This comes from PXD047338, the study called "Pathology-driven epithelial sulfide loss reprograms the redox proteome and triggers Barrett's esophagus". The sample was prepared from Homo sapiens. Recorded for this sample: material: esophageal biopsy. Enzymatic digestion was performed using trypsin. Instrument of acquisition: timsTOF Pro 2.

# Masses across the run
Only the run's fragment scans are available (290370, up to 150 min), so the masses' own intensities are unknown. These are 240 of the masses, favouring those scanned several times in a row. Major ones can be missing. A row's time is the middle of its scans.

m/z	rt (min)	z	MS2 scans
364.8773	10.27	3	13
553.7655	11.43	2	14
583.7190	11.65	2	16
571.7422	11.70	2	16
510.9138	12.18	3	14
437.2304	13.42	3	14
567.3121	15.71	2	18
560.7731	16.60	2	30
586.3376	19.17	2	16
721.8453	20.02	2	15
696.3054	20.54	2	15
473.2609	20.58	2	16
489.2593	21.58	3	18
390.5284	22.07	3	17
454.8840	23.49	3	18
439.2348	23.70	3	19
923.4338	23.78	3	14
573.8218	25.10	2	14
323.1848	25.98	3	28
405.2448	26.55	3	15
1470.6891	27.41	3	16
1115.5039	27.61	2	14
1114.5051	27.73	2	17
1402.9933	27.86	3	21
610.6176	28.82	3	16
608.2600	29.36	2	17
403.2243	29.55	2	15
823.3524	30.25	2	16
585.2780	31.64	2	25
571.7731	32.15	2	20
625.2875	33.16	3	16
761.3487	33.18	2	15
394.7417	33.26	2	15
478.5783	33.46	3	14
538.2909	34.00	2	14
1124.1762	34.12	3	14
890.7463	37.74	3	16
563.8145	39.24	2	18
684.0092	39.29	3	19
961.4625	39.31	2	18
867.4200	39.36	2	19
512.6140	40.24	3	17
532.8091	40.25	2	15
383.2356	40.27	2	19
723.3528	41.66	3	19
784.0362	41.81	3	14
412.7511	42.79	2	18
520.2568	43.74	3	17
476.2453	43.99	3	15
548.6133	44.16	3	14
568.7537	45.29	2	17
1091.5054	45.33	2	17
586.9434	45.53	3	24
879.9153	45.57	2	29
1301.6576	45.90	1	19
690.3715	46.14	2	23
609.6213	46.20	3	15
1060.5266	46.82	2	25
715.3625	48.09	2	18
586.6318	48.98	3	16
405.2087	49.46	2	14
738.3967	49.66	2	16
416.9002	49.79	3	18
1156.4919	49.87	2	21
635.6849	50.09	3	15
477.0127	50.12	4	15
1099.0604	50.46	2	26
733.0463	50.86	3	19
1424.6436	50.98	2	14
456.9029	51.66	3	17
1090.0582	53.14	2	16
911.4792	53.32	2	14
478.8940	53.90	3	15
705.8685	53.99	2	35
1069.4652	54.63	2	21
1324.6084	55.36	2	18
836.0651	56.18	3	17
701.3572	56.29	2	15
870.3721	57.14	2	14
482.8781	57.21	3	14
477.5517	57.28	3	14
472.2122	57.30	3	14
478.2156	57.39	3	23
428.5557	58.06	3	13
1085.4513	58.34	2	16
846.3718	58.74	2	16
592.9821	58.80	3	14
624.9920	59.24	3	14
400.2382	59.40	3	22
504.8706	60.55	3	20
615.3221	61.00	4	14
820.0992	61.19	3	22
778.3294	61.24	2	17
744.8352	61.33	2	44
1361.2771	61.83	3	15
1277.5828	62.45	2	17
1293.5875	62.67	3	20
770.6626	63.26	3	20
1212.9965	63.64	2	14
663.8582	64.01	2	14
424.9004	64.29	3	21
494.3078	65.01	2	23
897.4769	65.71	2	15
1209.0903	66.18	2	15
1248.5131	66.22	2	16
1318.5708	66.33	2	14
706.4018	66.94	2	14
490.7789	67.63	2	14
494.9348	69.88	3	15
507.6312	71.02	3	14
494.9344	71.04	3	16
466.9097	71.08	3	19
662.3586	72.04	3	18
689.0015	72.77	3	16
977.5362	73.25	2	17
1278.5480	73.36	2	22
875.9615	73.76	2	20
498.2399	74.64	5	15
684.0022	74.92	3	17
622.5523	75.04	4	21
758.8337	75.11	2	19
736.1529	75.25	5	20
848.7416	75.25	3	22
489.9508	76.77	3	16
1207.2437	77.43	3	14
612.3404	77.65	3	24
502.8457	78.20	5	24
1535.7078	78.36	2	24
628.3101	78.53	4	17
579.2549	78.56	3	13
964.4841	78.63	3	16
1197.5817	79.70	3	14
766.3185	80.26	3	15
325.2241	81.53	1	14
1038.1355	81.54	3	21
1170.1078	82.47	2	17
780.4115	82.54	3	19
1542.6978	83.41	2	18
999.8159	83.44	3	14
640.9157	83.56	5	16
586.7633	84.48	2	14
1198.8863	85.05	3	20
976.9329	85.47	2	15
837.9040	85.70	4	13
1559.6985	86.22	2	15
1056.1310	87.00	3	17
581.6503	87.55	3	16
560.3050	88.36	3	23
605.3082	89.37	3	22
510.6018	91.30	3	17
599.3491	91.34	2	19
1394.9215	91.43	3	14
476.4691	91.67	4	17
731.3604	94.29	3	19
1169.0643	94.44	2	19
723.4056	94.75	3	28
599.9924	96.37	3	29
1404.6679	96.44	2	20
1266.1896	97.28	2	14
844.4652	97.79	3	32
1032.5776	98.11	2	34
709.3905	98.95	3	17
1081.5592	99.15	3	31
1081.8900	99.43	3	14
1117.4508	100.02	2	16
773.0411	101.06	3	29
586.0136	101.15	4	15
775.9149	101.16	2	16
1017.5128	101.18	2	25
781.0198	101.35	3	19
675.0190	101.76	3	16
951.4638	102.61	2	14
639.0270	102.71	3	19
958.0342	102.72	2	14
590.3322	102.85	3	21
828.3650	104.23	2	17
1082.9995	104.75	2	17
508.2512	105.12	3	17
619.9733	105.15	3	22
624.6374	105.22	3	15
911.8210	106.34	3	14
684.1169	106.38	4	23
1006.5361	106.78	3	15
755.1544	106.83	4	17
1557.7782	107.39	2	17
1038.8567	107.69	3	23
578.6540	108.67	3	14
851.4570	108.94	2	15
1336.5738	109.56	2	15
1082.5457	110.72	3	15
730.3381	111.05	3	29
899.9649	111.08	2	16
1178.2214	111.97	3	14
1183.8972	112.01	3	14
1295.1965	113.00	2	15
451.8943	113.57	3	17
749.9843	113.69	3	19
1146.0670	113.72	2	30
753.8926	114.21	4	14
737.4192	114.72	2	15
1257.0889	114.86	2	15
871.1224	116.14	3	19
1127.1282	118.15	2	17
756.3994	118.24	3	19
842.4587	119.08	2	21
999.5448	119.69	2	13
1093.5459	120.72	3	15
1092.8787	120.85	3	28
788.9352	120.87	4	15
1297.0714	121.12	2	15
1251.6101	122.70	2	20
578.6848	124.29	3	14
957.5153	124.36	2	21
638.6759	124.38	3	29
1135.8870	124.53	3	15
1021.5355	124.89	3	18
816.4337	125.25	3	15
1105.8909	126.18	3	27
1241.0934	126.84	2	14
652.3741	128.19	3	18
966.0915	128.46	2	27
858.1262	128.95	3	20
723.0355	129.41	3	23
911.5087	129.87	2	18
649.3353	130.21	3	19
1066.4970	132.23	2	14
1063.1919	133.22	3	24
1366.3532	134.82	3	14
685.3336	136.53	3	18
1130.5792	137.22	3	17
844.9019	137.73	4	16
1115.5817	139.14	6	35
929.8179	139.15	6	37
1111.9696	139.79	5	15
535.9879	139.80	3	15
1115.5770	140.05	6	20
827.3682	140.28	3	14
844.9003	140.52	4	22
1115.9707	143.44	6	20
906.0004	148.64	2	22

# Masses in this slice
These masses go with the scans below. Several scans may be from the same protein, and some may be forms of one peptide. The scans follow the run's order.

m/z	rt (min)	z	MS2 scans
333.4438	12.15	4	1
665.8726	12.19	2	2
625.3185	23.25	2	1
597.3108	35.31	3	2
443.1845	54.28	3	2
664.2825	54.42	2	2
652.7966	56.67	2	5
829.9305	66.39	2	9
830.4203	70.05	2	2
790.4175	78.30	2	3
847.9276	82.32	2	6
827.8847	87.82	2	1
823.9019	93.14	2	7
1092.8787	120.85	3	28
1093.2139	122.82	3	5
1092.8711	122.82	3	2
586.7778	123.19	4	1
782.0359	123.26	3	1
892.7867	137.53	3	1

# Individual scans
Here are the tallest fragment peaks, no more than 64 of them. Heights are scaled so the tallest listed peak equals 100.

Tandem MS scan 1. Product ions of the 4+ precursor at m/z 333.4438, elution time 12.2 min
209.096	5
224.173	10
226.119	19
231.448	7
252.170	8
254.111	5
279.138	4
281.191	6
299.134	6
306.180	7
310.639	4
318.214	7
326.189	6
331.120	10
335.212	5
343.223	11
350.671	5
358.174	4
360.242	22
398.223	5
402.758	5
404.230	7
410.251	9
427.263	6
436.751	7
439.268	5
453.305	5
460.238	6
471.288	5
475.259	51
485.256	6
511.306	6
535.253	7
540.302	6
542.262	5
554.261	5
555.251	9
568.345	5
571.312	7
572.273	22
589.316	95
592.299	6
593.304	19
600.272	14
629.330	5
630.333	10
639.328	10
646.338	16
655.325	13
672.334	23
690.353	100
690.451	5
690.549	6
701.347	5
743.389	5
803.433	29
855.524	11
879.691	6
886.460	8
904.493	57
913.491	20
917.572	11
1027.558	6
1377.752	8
Sequence: ANKITITNDKGR
Confidence: firm, 99%
Other possibilities: n/a
Protein: Heat shock 70 kDa protein 1A (HSPA1A, P0DMV8) (or a close relative)
Fragment annotation:
690.353  y(6)
589.316  y(5)
904.493  y(8)
475.259  y(4)
803.433  y(7)
672.334  y(6)-H2O
360.242  y(3)
572.273  y(5)-NH3
886.460  y(8)-H2O
427.263  b(4)
358.174  int(NDK)

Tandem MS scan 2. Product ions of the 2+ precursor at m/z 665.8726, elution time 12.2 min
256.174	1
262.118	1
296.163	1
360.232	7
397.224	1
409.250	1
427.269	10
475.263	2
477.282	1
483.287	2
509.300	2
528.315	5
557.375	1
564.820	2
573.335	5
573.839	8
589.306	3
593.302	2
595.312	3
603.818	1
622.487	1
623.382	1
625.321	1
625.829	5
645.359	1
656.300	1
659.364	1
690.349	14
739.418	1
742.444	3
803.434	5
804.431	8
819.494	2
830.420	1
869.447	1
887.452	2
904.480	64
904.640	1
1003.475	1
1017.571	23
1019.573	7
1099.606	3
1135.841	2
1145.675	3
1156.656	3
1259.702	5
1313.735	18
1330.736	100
Same neutral mass as scan 1, in a different charge state and at about the same time. The peaks in common include that scan's b(4), y(3), y(4), y(5), y(6), y(7) and y(8).
Sequence: ANKITITNDKGR
Confidence: firm, 99%
Other possibilities: n/a
Protein: Heat shock 70 kDa protein 1A (HSPA1A, P0DMV8) (or a close relative)
Fragment annotation:
1330.736  precursor
904.480  y(8)
1017.571  y(9)
690.349  y(6)
427.269  b(4)
360.232  y(3)
528.315  b(5)
573.335  y(10)++
1259.702  y(11)
803.434  y(7)
589.306  y(5)
1145.675  y(10)
1099.606  b(10)
742.444  b(7)
887.452  y(8)-NH3
475.263  y(4)
564.820  y(10)-NH3++
623.382  b(6)-H2O
409.250  b(4)-H2O

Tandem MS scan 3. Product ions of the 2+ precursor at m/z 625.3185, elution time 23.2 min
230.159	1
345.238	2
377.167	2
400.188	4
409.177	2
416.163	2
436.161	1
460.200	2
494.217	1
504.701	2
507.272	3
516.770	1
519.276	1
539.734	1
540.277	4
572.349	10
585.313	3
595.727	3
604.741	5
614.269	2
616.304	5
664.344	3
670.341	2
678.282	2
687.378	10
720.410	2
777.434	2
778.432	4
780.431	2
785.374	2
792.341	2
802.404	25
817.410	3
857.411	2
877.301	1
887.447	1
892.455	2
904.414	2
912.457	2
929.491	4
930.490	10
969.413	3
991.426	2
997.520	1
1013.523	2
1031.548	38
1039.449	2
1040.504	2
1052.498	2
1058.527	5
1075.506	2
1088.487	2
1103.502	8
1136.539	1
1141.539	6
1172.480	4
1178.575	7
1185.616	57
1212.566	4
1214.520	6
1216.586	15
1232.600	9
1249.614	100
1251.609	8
Sequence: AM[Oxidation]TKDN[Deamidated]NLLGR
Confidence: firm, 98%
Other possibilities: n/a
Protein: Heat shock 70 kDa protein 1A (HSPA1A, P0DMV8) (or a close relative)
Fragment annotation:
1249.614  precursor
1031.548  y(9)
802.404  y(7)
572.349  y(5)
930.490  y(8)
687.378  y(6)
1178.575  y(10)
616.304  precursor-H2O++
507.272  y(9)-H2O++
670.341  y(6)-NH3
460.200  int(TKDN[Deamidated])
678.282  b(6)
785.374  y(7)-NH3
1013.523  y(9)-H2O
1075.506  b(10)

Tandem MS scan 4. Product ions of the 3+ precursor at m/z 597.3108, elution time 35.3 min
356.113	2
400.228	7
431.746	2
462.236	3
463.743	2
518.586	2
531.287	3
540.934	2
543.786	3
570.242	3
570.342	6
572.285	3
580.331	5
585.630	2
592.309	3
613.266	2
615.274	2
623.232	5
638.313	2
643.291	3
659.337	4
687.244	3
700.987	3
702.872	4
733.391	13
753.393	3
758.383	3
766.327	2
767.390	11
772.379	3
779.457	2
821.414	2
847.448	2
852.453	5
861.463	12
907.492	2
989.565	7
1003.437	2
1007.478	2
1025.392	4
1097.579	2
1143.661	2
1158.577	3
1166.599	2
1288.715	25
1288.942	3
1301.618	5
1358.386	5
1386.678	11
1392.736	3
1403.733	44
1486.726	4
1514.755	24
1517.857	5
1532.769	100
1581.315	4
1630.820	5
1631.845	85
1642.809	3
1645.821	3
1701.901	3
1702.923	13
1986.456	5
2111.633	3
Sequence: no peptide assigned

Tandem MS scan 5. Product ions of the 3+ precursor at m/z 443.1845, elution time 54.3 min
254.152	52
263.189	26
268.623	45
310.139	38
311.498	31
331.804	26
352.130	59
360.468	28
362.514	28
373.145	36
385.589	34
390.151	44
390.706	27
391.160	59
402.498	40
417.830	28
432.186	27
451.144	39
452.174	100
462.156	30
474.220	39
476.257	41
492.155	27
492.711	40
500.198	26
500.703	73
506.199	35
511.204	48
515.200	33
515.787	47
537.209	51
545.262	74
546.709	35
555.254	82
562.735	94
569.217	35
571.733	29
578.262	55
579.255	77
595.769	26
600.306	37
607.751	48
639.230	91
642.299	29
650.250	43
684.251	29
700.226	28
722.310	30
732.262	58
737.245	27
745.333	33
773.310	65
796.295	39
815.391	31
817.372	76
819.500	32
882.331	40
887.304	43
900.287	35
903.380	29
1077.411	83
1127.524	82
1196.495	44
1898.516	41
Sequence: none found

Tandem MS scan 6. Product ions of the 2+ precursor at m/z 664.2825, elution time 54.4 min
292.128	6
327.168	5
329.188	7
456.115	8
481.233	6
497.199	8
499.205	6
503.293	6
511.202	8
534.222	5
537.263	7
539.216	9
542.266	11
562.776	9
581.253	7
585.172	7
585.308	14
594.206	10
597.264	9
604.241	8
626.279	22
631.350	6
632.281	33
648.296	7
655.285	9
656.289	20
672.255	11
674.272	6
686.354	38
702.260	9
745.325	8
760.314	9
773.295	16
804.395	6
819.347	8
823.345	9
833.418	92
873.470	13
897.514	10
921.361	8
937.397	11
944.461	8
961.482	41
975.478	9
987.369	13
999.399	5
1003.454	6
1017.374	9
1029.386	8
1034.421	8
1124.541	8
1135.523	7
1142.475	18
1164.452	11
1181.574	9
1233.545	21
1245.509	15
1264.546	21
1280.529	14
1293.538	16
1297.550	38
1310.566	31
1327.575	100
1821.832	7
Sequence: NALESYAFNM[Oxidation]K plus an aluminium ion in place of three protons (+23.958 Da), site not determined
Confidence: tentative, 40%
Other possibilities: n/a
Protein: Heat shock 70 kDa protein 1A (HSPA1A, P0DMV8) (or a close relative), if the peptide is right
Fragment annotation:
632.281  precursor-CH4SO++
1142.475  y(9)
773.295  b(7)
655.285  precursor-H2O++
702.260  b(6)
1017.374  b(9)-NH3
1034.421  b(9)
1029.386  y(8)
674.272  a(6)

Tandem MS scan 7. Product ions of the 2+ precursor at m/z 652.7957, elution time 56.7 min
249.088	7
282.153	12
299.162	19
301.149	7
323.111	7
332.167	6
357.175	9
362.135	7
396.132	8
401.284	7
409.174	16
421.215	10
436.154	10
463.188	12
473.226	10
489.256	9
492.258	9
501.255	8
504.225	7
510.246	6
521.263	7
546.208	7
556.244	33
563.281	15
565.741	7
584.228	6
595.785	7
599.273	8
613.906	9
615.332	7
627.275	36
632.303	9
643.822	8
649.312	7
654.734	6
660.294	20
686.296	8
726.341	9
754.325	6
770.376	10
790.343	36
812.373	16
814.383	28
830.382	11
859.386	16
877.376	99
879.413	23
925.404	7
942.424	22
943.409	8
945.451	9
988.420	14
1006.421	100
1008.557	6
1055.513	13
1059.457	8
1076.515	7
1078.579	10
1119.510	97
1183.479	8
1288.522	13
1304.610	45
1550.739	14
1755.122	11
Sequence: NALESYAFN[Deamidated]M[Oxidation]K
Confidence: firm, 99%
Other possibilities: n/a
Protein: Heat shock 70 kDa protein 1A (HSPA1A, P0DMV8) (or a close relative)
Fragment annotation:
1006.421  y(8)
877.376  y(7)
1119.510  y(9)
790.343  y(6)
627.275  y(5)
556.244  y(4)
942.424  y(8)-CH4SO
660.294  b(6)-H2O
409.174  y(3)
563.281  y(5)-CH4SO
988.420  y(8)-H2O
726.341  y(6)-CH4SO

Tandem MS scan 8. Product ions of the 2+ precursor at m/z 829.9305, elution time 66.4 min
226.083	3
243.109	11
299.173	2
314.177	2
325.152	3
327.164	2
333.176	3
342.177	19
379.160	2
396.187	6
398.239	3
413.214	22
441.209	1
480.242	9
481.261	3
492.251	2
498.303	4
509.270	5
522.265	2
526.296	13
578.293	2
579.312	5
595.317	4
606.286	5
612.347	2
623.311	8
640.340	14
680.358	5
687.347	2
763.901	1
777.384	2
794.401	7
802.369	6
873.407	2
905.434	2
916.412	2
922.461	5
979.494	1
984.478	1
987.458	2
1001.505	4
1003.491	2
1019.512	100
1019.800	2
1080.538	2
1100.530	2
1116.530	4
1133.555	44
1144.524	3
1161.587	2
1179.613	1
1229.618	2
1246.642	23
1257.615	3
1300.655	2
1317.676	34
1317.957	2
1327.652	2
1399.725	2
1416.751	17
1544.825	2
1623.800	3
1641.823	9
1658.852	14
Sequence: NQVALNPQNTVFDAK
Confidence: firm, 99%
Other possibilities: n/a
Protein: Heat shock 70 kDa protein 1A (HSPA1A, P0DMV8)
Fragment annotation:
1019.512  y(9)
1133.555  y(10)
1317.676  y(12)
1246.642  y(11)
413.214  b(4)
342.177  b(3)
1416.751  y(13)
1658.852  precursor
640.340  b(6)
526.296  b(5)
243.109  b(2)
480.242  y(4)
623.311  b(6)-NH3
794.401  y(7)
396.187  b(4)-NH3
680.358  y(6)
579.312  y(5)
922.461  y(8)
509.270  b(5)-NH3
498.303  a(5)
1116.530  y(10)-NH3
1001.505  y(9)-H2O
325.152  b(3)-NH3
333.176  y(3)
398.239  int(VALN)
226.083  b(2)-NH3
687.347  int(PQNTVF)
612.347  a(6)
905.434  y(8)-NH3
1080.538  b(10)
777.384  y(7)-NH3
1161.587  b(11)-H2O
1399.725  y(13)-NH3
1300.655  y(12)-NH3
314.177  a(3)
299.173  int(QVA)
1229.618  y(11)-NH3
763.901  y(14)-H2O++
979.494  b(9)
441.209  int(PQNT)
1179.613  b(11)

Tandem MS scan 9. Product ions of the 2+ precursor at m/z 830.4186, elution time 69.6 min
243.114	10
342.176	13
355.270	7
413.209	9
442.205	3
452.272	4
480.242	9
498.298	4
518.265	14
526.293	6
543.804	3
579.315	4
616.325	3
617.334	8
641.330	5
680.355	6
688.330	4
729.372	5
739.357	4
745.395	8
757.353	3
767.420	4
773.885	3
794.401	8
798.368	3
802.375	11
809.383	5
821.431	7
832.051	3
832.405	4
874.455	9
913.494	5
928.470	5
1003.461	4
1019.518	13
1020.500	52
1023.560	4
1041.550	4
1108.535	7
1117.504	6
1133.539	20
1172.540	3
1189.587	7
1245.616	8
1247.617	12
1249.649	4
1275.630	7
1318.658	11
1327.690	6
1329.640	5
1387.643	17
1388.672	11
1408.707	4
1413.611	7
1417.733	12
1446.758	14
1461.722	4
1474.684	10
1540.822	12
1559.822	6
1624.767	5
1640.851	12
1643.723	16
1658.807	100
Compared with scan 8, the neutral mass is about 0.98 Da heavier. Shared peaks include scan 8's b(3), b(4), b(5), y(4), y(5), y(6) and y(7). Moved by the same mass: that scan's y(9) to 1020.500, y(11) to 1247.617, y(12) to 1318.658, y(13) to 1417.733.
Sequence: NQVALNPQ[Deamidated]NTVFDAK
Confidence: tentative, 60%
Other possibilities: NQVALN[Deamidated]PQNTVFDAK (speculative, 25%); NQVALNPQN[Deamidated]TVFDAK (speculative, 10%)
Protein: Heat shock 70 kDa protein 1A (HSPA1A, P0DMV8)
Fragment annotation for the leading candidate:
1020.500  y(9)
342.176  b(3)
1417.733  y(13)
1247.617  y(11)
1318.658  y(12)
413.209  b(4)
480.242  y(4)
794.401  y(7)
821.431  precursor-H2O++
526.293  b(5)
680.355  y(6)
1327.690  b(12)
1117.504  y(10)-NH3
579.315  y(5)
498.298  a(5)
688.330  int(PQ[Deamidated]NTVF)
1003.461  y(9)-NH3

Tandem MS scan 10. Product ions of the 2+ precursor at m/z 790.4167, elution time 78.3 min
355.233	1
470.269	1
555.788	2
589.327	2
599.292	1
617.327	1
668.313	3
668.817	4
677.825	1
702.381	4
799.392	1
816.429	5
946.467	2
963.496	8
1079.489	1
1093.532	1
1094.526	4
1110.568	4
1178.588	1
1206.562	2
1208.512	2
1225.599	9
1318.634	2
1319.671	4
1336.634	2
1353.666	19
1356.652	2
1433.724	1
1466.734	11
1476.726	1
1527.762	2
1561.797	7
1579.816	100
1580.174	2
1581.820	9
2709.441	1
Sequence: LLQDFFNGRDLNK
Confidence: firm, 99%
Other possibilities: n/a
Protein: Heat shock 70 kDa protein 1A (HSPA1A, P0DMV8)
Fragment annotation:
1579.816  precursor
1353.666  y(11)
1466.734  y(12)
1225.599  y(10)
963.496  y(8)
816.429  y(7)
702.381  y(6)
668.817  y(11)-NH3++
1319.671  b(11)
1110.568  y(9)
946.467  y(8)-NH3
555.788  y(9)++
1336.634  y(11)-NH3
355.233  b(3)
617.327  b(5)
799.392  y(7)-NH3
1433.724  b(12)
1093.532  y(9)-NH3

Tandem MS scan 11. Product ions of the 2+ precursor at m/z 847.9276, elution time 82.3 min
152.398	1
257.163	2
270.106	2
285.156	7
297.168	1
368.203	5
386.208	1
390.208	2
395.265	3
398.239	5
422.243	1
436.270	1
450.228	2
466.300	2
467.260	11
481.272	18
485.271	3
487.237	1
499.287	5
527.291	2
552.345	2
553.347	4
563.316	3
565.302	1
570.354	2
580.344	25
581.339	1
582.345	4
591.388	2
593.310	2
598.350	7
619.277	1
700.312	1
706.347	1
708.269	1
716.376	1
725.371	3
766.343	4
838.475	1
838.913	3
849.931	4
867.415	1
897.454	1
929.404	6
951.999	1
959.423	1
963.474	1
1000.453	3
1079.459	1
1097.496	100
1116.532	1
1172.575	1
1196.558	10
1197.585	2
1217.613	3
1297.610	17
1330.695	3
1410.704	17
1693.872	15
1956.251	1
Sequence: NAVITVPAYFNDSQR
Confidence: firm, 99%
Other possibilities: n/a
Protein: Heat shock 70 kDa protein 1A (HSPA1A, P0DMV8) (or a close relative)
Fragment annotation:
1097.496  y(9)
580.344  b(6)-H2O
481.272  b(5)-H2O
1410.704  y(12)
1297.610  y(11)
1196.558  y(10)
598.350  b(6)
285.156  b(3)
929.404  y(7)
499.287  b(5)
398.239  b(4)
766.343  y(6)
1000.453  y(8)
838.913  precursor-H2O++
390.208  y(3)
257.163  a(3)
619.277  y(5)

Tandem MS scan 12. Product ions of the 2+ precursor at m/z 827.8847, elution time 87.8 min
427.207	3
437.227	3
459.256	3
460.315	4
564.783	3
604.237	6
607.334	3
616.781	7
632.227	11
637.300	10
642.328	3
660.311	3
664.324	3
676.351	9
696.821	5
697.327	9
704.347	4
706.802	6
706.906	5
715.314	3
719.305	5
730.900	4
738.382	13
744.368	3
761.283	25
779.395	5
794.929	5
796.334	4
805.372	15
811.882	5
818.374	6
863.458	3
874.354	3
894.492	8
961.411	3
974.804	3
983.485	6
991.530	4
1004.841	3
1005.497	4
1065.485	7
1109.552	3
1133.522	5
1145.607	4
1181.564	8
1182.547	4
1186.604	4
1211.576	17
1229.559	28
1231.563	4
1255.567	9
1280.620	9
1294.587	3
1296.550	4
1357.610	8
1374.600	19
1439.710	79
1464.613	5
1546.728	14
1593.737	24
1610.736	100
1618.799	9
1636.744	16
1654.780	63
Sequence: AFYPEEISSM[Oxidation]VLTK with an aluminium ion in place of three protons (+23.958 Da); the site is not settled
Confidence: tentative, 40%
Other possibilities: n/a
Protein: Heat shock 70 kDa protein 1A (HSPA1A, P0DMV8) (or a close relative), if the peptide is right
Fragment annotation:
761.283  b(6)
632.227  b(5)
637.300  y(11)++
1255.567  y(11)-H2O
894.492  y(8)
604.237  a(5)
460.315  y(4)
874.354  b(7)

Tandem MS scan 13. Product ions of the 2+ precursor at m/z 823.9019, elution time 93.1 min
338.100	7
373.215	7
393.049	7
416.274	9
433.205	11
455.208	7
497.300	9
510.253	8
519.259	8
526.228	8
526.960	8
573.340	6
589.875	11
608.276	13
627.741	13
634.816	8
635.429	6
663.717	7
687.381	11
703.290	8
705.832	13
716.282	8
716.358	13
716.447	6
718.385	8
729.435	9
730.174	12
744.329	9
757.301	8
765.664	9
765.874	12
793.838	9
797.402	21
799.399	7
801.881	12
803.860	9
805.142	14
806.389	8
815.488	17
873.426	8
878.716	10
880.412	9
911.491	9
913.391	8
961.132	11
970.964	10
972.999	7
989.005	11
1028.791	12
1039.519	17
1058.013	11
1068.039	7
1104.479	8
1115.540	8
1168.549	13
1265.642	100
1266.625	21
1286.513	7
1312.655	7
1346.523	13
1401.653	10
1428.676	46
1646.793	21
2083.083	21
Sequence: AFYPEEISSM[Dioxidation]VLTK
Confidence: speculative, 35%
Other possibilities: n/a
Protein: Heat shock 70 kDa protein 1A (HSPA1A, P0DMV8) (or a close relative), if the peptide is right
Fragment annotation:
1265.642  y(11)
1428.676  y(12)
1646.793  precursor
797.402  y(7)
1039.519  y(9)
705.832  y(12)-H2O++
608.276  b(5)
1168.549  y(10)
338.100  int(SSM[Dioxidation])

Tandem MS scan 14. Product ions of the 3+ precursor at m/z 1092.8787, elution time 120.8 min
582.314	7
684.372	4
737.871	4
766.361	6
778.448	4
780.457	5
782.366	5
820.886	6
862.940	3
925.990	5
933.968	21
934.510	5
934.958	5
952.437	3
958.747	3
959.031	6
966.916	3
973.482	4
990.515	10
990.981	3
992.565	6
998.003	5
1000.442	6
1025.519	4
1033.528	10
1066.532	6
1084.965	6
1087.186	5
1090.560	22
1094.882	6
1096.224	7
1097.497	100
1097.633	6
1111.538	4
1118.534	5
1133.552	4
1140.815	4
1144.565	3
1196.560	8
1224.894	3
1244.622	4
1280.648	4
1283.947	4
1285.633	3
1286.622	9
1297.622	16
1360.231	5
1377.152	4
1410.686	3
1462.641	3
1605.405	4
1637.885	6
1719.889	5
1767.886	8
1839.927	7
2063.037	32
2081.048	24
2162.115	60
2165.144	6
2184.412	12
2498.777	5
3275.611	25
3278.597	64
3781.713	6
Compared with scan 11, this peptide measures about 1581.77 Da heavier. Recurring here: that scan's y(6), y(8), y(9), y(10), y(11) and y(12). Shifted by that mass: that scan's b(5) to 2081.048 (b(19) here).
Sequence: M[Oxidation]KEIAEAYLGYPVTNAVITVPAYFNDSQR
Confidence: good, 90%
Other possibilities: n/a
Protein: Heat shock 70 kDa protein 1A (HSPA1A, P0DMV8)
Fragment annotation:
1097.497  y(9)
2162.115  b(20)-H2O
2063.037  b(19)-H2O
2081.048  b(19)
1090.560  b(20)++
933.968  b(17)++
1297.622  y(11)
990.515  b(18)++
1767.886  b(16)
1196.560  y(10)
1000.442  y(8)
766.361  y(6)
1087.186  precursor-NH3+++
1244.622  y(22)++
1285.633  b(11)
952.437  b(8)
1410.686  y(12)

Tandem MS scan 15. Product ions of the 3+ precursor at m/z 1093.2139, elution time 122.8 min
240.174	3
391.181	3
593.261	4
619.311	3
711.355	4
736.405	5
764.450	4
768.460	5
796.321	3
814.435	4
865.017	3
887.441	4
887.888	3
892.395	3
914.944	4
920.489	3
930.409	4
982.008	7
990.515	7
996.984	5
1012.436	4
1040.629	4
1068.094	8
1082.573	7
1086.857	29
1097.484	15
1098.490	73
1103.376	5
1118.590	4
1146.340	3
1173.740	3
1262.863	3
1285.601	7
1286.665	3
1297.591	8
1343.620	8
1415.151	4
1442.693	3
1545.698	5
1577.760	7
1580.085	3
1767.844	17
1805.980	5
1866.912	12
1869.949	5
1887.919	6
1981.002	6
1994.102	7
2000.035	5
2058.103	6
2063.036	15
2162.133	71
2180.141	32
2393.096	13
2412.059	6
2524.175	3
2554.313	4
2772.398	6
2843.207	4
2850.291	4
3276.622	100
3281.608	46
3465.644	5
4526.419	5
Sequence: no confident match

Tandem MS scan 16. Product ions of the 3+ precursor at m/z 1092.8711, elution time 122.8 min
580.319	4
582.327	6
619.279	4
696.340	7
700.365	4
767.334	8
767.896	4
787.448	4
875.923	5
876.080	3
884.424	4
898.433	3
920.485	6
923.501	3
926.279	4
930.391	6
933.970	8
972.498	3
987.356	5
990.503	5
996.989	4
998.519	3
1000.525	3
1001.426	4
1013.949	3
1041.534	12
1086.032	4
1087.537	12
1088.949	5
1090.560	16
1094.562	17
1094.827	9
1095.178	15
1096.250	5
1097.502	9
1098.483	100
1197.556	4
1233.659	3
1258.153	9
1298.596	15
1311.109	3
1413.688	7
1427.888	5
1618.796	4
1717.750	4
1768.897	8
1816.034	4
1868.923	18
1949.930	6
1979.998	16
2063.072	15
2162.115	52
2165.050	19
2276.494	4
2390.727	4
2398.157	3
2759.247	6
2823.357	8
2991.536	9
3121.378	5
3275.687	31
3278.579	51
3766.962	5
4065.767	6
Sequence: no peptide assigned

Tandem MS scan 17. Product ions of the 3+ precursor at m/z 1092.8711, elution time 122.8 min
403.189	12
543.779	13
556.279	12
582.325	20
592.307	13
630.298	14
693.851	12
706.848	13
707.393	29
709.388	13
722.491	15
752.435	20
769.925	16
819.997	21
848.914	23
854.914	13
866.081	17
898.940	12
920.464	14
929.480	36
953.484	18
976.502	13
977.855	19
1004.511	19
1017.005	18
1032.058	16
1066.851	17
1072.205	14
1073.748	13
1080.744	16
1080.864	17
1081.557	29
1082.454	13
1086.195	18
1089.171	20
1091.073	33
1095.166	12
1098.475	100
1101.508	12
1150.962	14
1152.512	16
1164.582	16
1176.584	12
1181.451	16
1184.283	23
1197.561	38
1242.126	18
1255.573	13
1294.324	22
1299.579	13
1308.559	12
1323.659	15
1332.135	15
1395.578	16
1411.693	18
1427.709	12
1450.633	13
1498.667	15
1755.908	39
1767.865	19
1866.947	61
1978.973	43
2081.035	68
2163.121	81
Sequence: no reliable match

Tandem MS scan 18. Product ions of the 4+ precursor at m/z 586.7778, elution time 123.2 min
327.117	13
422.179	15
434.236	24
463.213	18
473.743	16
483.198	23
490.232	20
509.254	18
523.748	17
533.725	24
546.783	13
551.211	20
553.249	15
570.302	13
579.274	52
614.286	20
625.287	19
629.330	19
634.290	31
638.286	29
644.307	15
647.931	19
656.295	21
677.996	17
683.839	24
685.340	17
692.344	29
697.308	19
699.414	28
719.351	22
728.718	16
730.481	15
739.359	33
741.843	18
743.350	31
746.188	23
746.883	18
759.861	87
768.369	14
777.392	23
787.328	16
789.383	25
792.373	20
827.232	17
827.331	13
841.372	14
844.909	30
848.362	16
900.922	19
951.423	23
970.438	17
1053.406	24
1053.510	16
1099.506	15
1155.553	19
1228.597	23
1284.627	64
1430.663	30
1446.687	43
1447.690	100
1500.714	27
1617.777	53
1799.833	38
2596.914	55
Sequence: unidentified

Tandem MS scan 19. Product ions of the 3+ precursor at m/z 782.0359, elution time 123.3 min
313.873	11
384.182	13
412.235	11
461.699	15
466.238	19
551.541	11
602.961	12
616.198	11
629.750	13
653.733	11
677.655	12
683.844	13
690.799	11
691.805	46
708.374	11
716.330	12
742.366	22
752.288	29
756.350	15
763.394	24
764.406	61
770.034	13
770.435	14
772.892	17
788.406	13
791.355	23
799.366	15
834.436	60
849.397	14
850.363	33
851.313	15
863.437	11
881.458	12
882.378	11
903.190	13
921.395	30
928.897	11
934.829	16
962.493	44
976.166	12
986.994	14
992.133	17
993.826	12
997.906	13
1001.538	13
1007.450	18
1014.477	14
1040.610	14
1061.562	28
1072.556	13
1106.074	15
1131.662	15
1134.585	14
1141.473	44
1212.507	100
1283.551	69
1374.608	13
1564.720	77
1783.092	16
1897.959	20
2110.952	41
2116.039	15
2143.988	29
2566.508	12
Sequence: SINPDEAVAYGAAVQAAILM[Oxidation]GDK and an aluminium ion in place of three protons (+23.958 Da), position not fixed by the fragments
Confidence: tentative, 40%
Other possibilities: n/a
Protein: Heat shock 70 kDa protein 1A (HSPA1A, P0DMV8) (or a close relative), if the peptide is right
Fragment annotation:
1212.507  b(12)
1283.551  b(13)
834.436  y(8)
1141.473  b(11)
962.493  y(9)
921.395  b(9)
2143.988  y(21)
1061.562  y(10)
763.394  y(7)
770.435  y(8)-CH4SO
788.406  y(16)-H2O++

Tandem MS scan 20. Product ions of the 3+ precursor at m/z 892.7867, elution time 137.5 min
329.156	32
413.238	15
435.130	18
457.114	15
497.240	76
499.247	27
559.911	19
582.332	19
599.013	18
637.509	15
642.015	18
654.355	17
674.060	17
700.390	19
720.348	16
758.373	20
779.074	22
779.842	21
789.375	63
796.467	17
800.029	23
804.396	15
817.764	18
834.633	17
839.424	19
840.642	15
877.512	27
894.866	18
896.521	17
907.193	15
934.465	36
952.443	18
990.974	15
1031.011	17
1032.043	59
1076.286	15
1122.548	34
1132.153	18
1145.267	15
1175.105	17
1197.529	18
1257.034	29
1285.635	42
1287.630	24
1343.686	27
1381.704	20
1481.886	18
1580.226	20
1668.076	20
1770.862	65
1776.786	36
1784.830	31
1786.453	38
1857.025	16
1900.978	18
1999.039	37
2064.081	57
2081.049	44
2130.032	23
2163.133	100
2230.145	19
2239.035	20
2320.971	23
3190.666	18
Against scan 14, the neutral mass is about 600.28 Da lighter. Recurring here: scan 14's b(8), b(11) and b(19).
Sequence: M[Oxidation]KEIAEAYLGYPVTNAVITVPAYF
Confidence: good, 85%
Other possibilities: n/a
Protein: Heat shock 70 kDa protein 1A (HSPA1A, P0DMV8)
Fragment annotation:
2163.133  b(20)-NH3
497.240  y(4)
789.375  b(7)
1032.043  b(19)-H2O++
2081.049  b(19)
1285.635  b(11)
1122.548  b(10)
329.156  y(2)
952.443  b(8)

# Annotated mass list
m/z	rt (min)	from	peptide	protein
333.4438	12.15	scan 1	ANKITITNDKGR	HSPA1A (or a close relative)
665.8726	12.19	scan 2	ANKITITNDKGR	HSPA1A (or a close relative)
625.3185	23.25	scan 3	AM[Oxidation]TKDN[Deamidated]NLLGR	HSPA1A (or a close relative)
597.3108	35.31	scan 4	no label	-
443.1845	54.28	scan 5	no label	-
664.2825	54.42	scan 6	NALESYAFNM[Oxidation]K with an aluminium ion in place of three protons (+23.958 Da) (unlocalised) (only a guess)	HSPA1A (or a close relative), if the peptide is right
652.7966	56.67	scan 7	NALESYAFN[Deamidated]M[Oxidation]K	HSPA1A (or a close relative)
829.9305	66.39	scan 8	NQVALNPQNTVFDAK	HSPA1A
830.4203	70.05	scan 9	NQVALNPQ[Deamidated]NTVFDAK (site uncertain)	HSPA1A
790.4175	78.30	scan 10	LLQDFFNGRDLNK	HSPA1A
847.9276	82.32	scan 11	NAVITVPAYFNDSQR	HSPA1A (or a close relative)
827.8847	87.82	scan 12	AFYPEEISSM[Oxidation]VLTK + an aluminium ion in place of three protons (+23.958 Da) (site open) (only a guess)	HSPA1A (or a close relative), if the peptide is right
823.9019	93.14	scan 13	AFYPEEISSM[Dioxidation]VLTK (only a guess)	HSPA1A (or a close relative), if the peptide is right
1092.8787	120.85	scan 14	M[Oxidation]KEIAEAYLGYPVTNAVITVPAYFNDSQR	HSPA1A
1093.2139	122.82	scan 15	no label	-
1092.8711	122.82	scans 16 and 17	no label	-
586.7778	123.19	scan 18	no label	-
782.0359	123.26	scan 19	SINPDEAVAYGAAVQAAILM[Oxidation]GDK, carrying an aluminium ion in place of three protons (+23.958 Da) at an undetermined site (only a guess)	HSPA1A (or a close relative), if the peptide is right
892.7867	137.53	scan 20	M[Oxidation]KEIAEAYLGYPVTNAVITVPAYF	HSPA1A

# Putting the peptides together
- Scans 1, 2, 3, 7, 8, 9, 10, 11, 14 and 20: 8 peptides of Heat shock 70 kDa protein 1A (HSPA1A, P0DMV8). These scans cover residues 57-71, 127-155, 349-361, 448-458, 498-509 and 540-550 of its 641 residues. 4 of the peptides could also come from a close relative. Scans 6, 12, 13 and 19 may belong here too.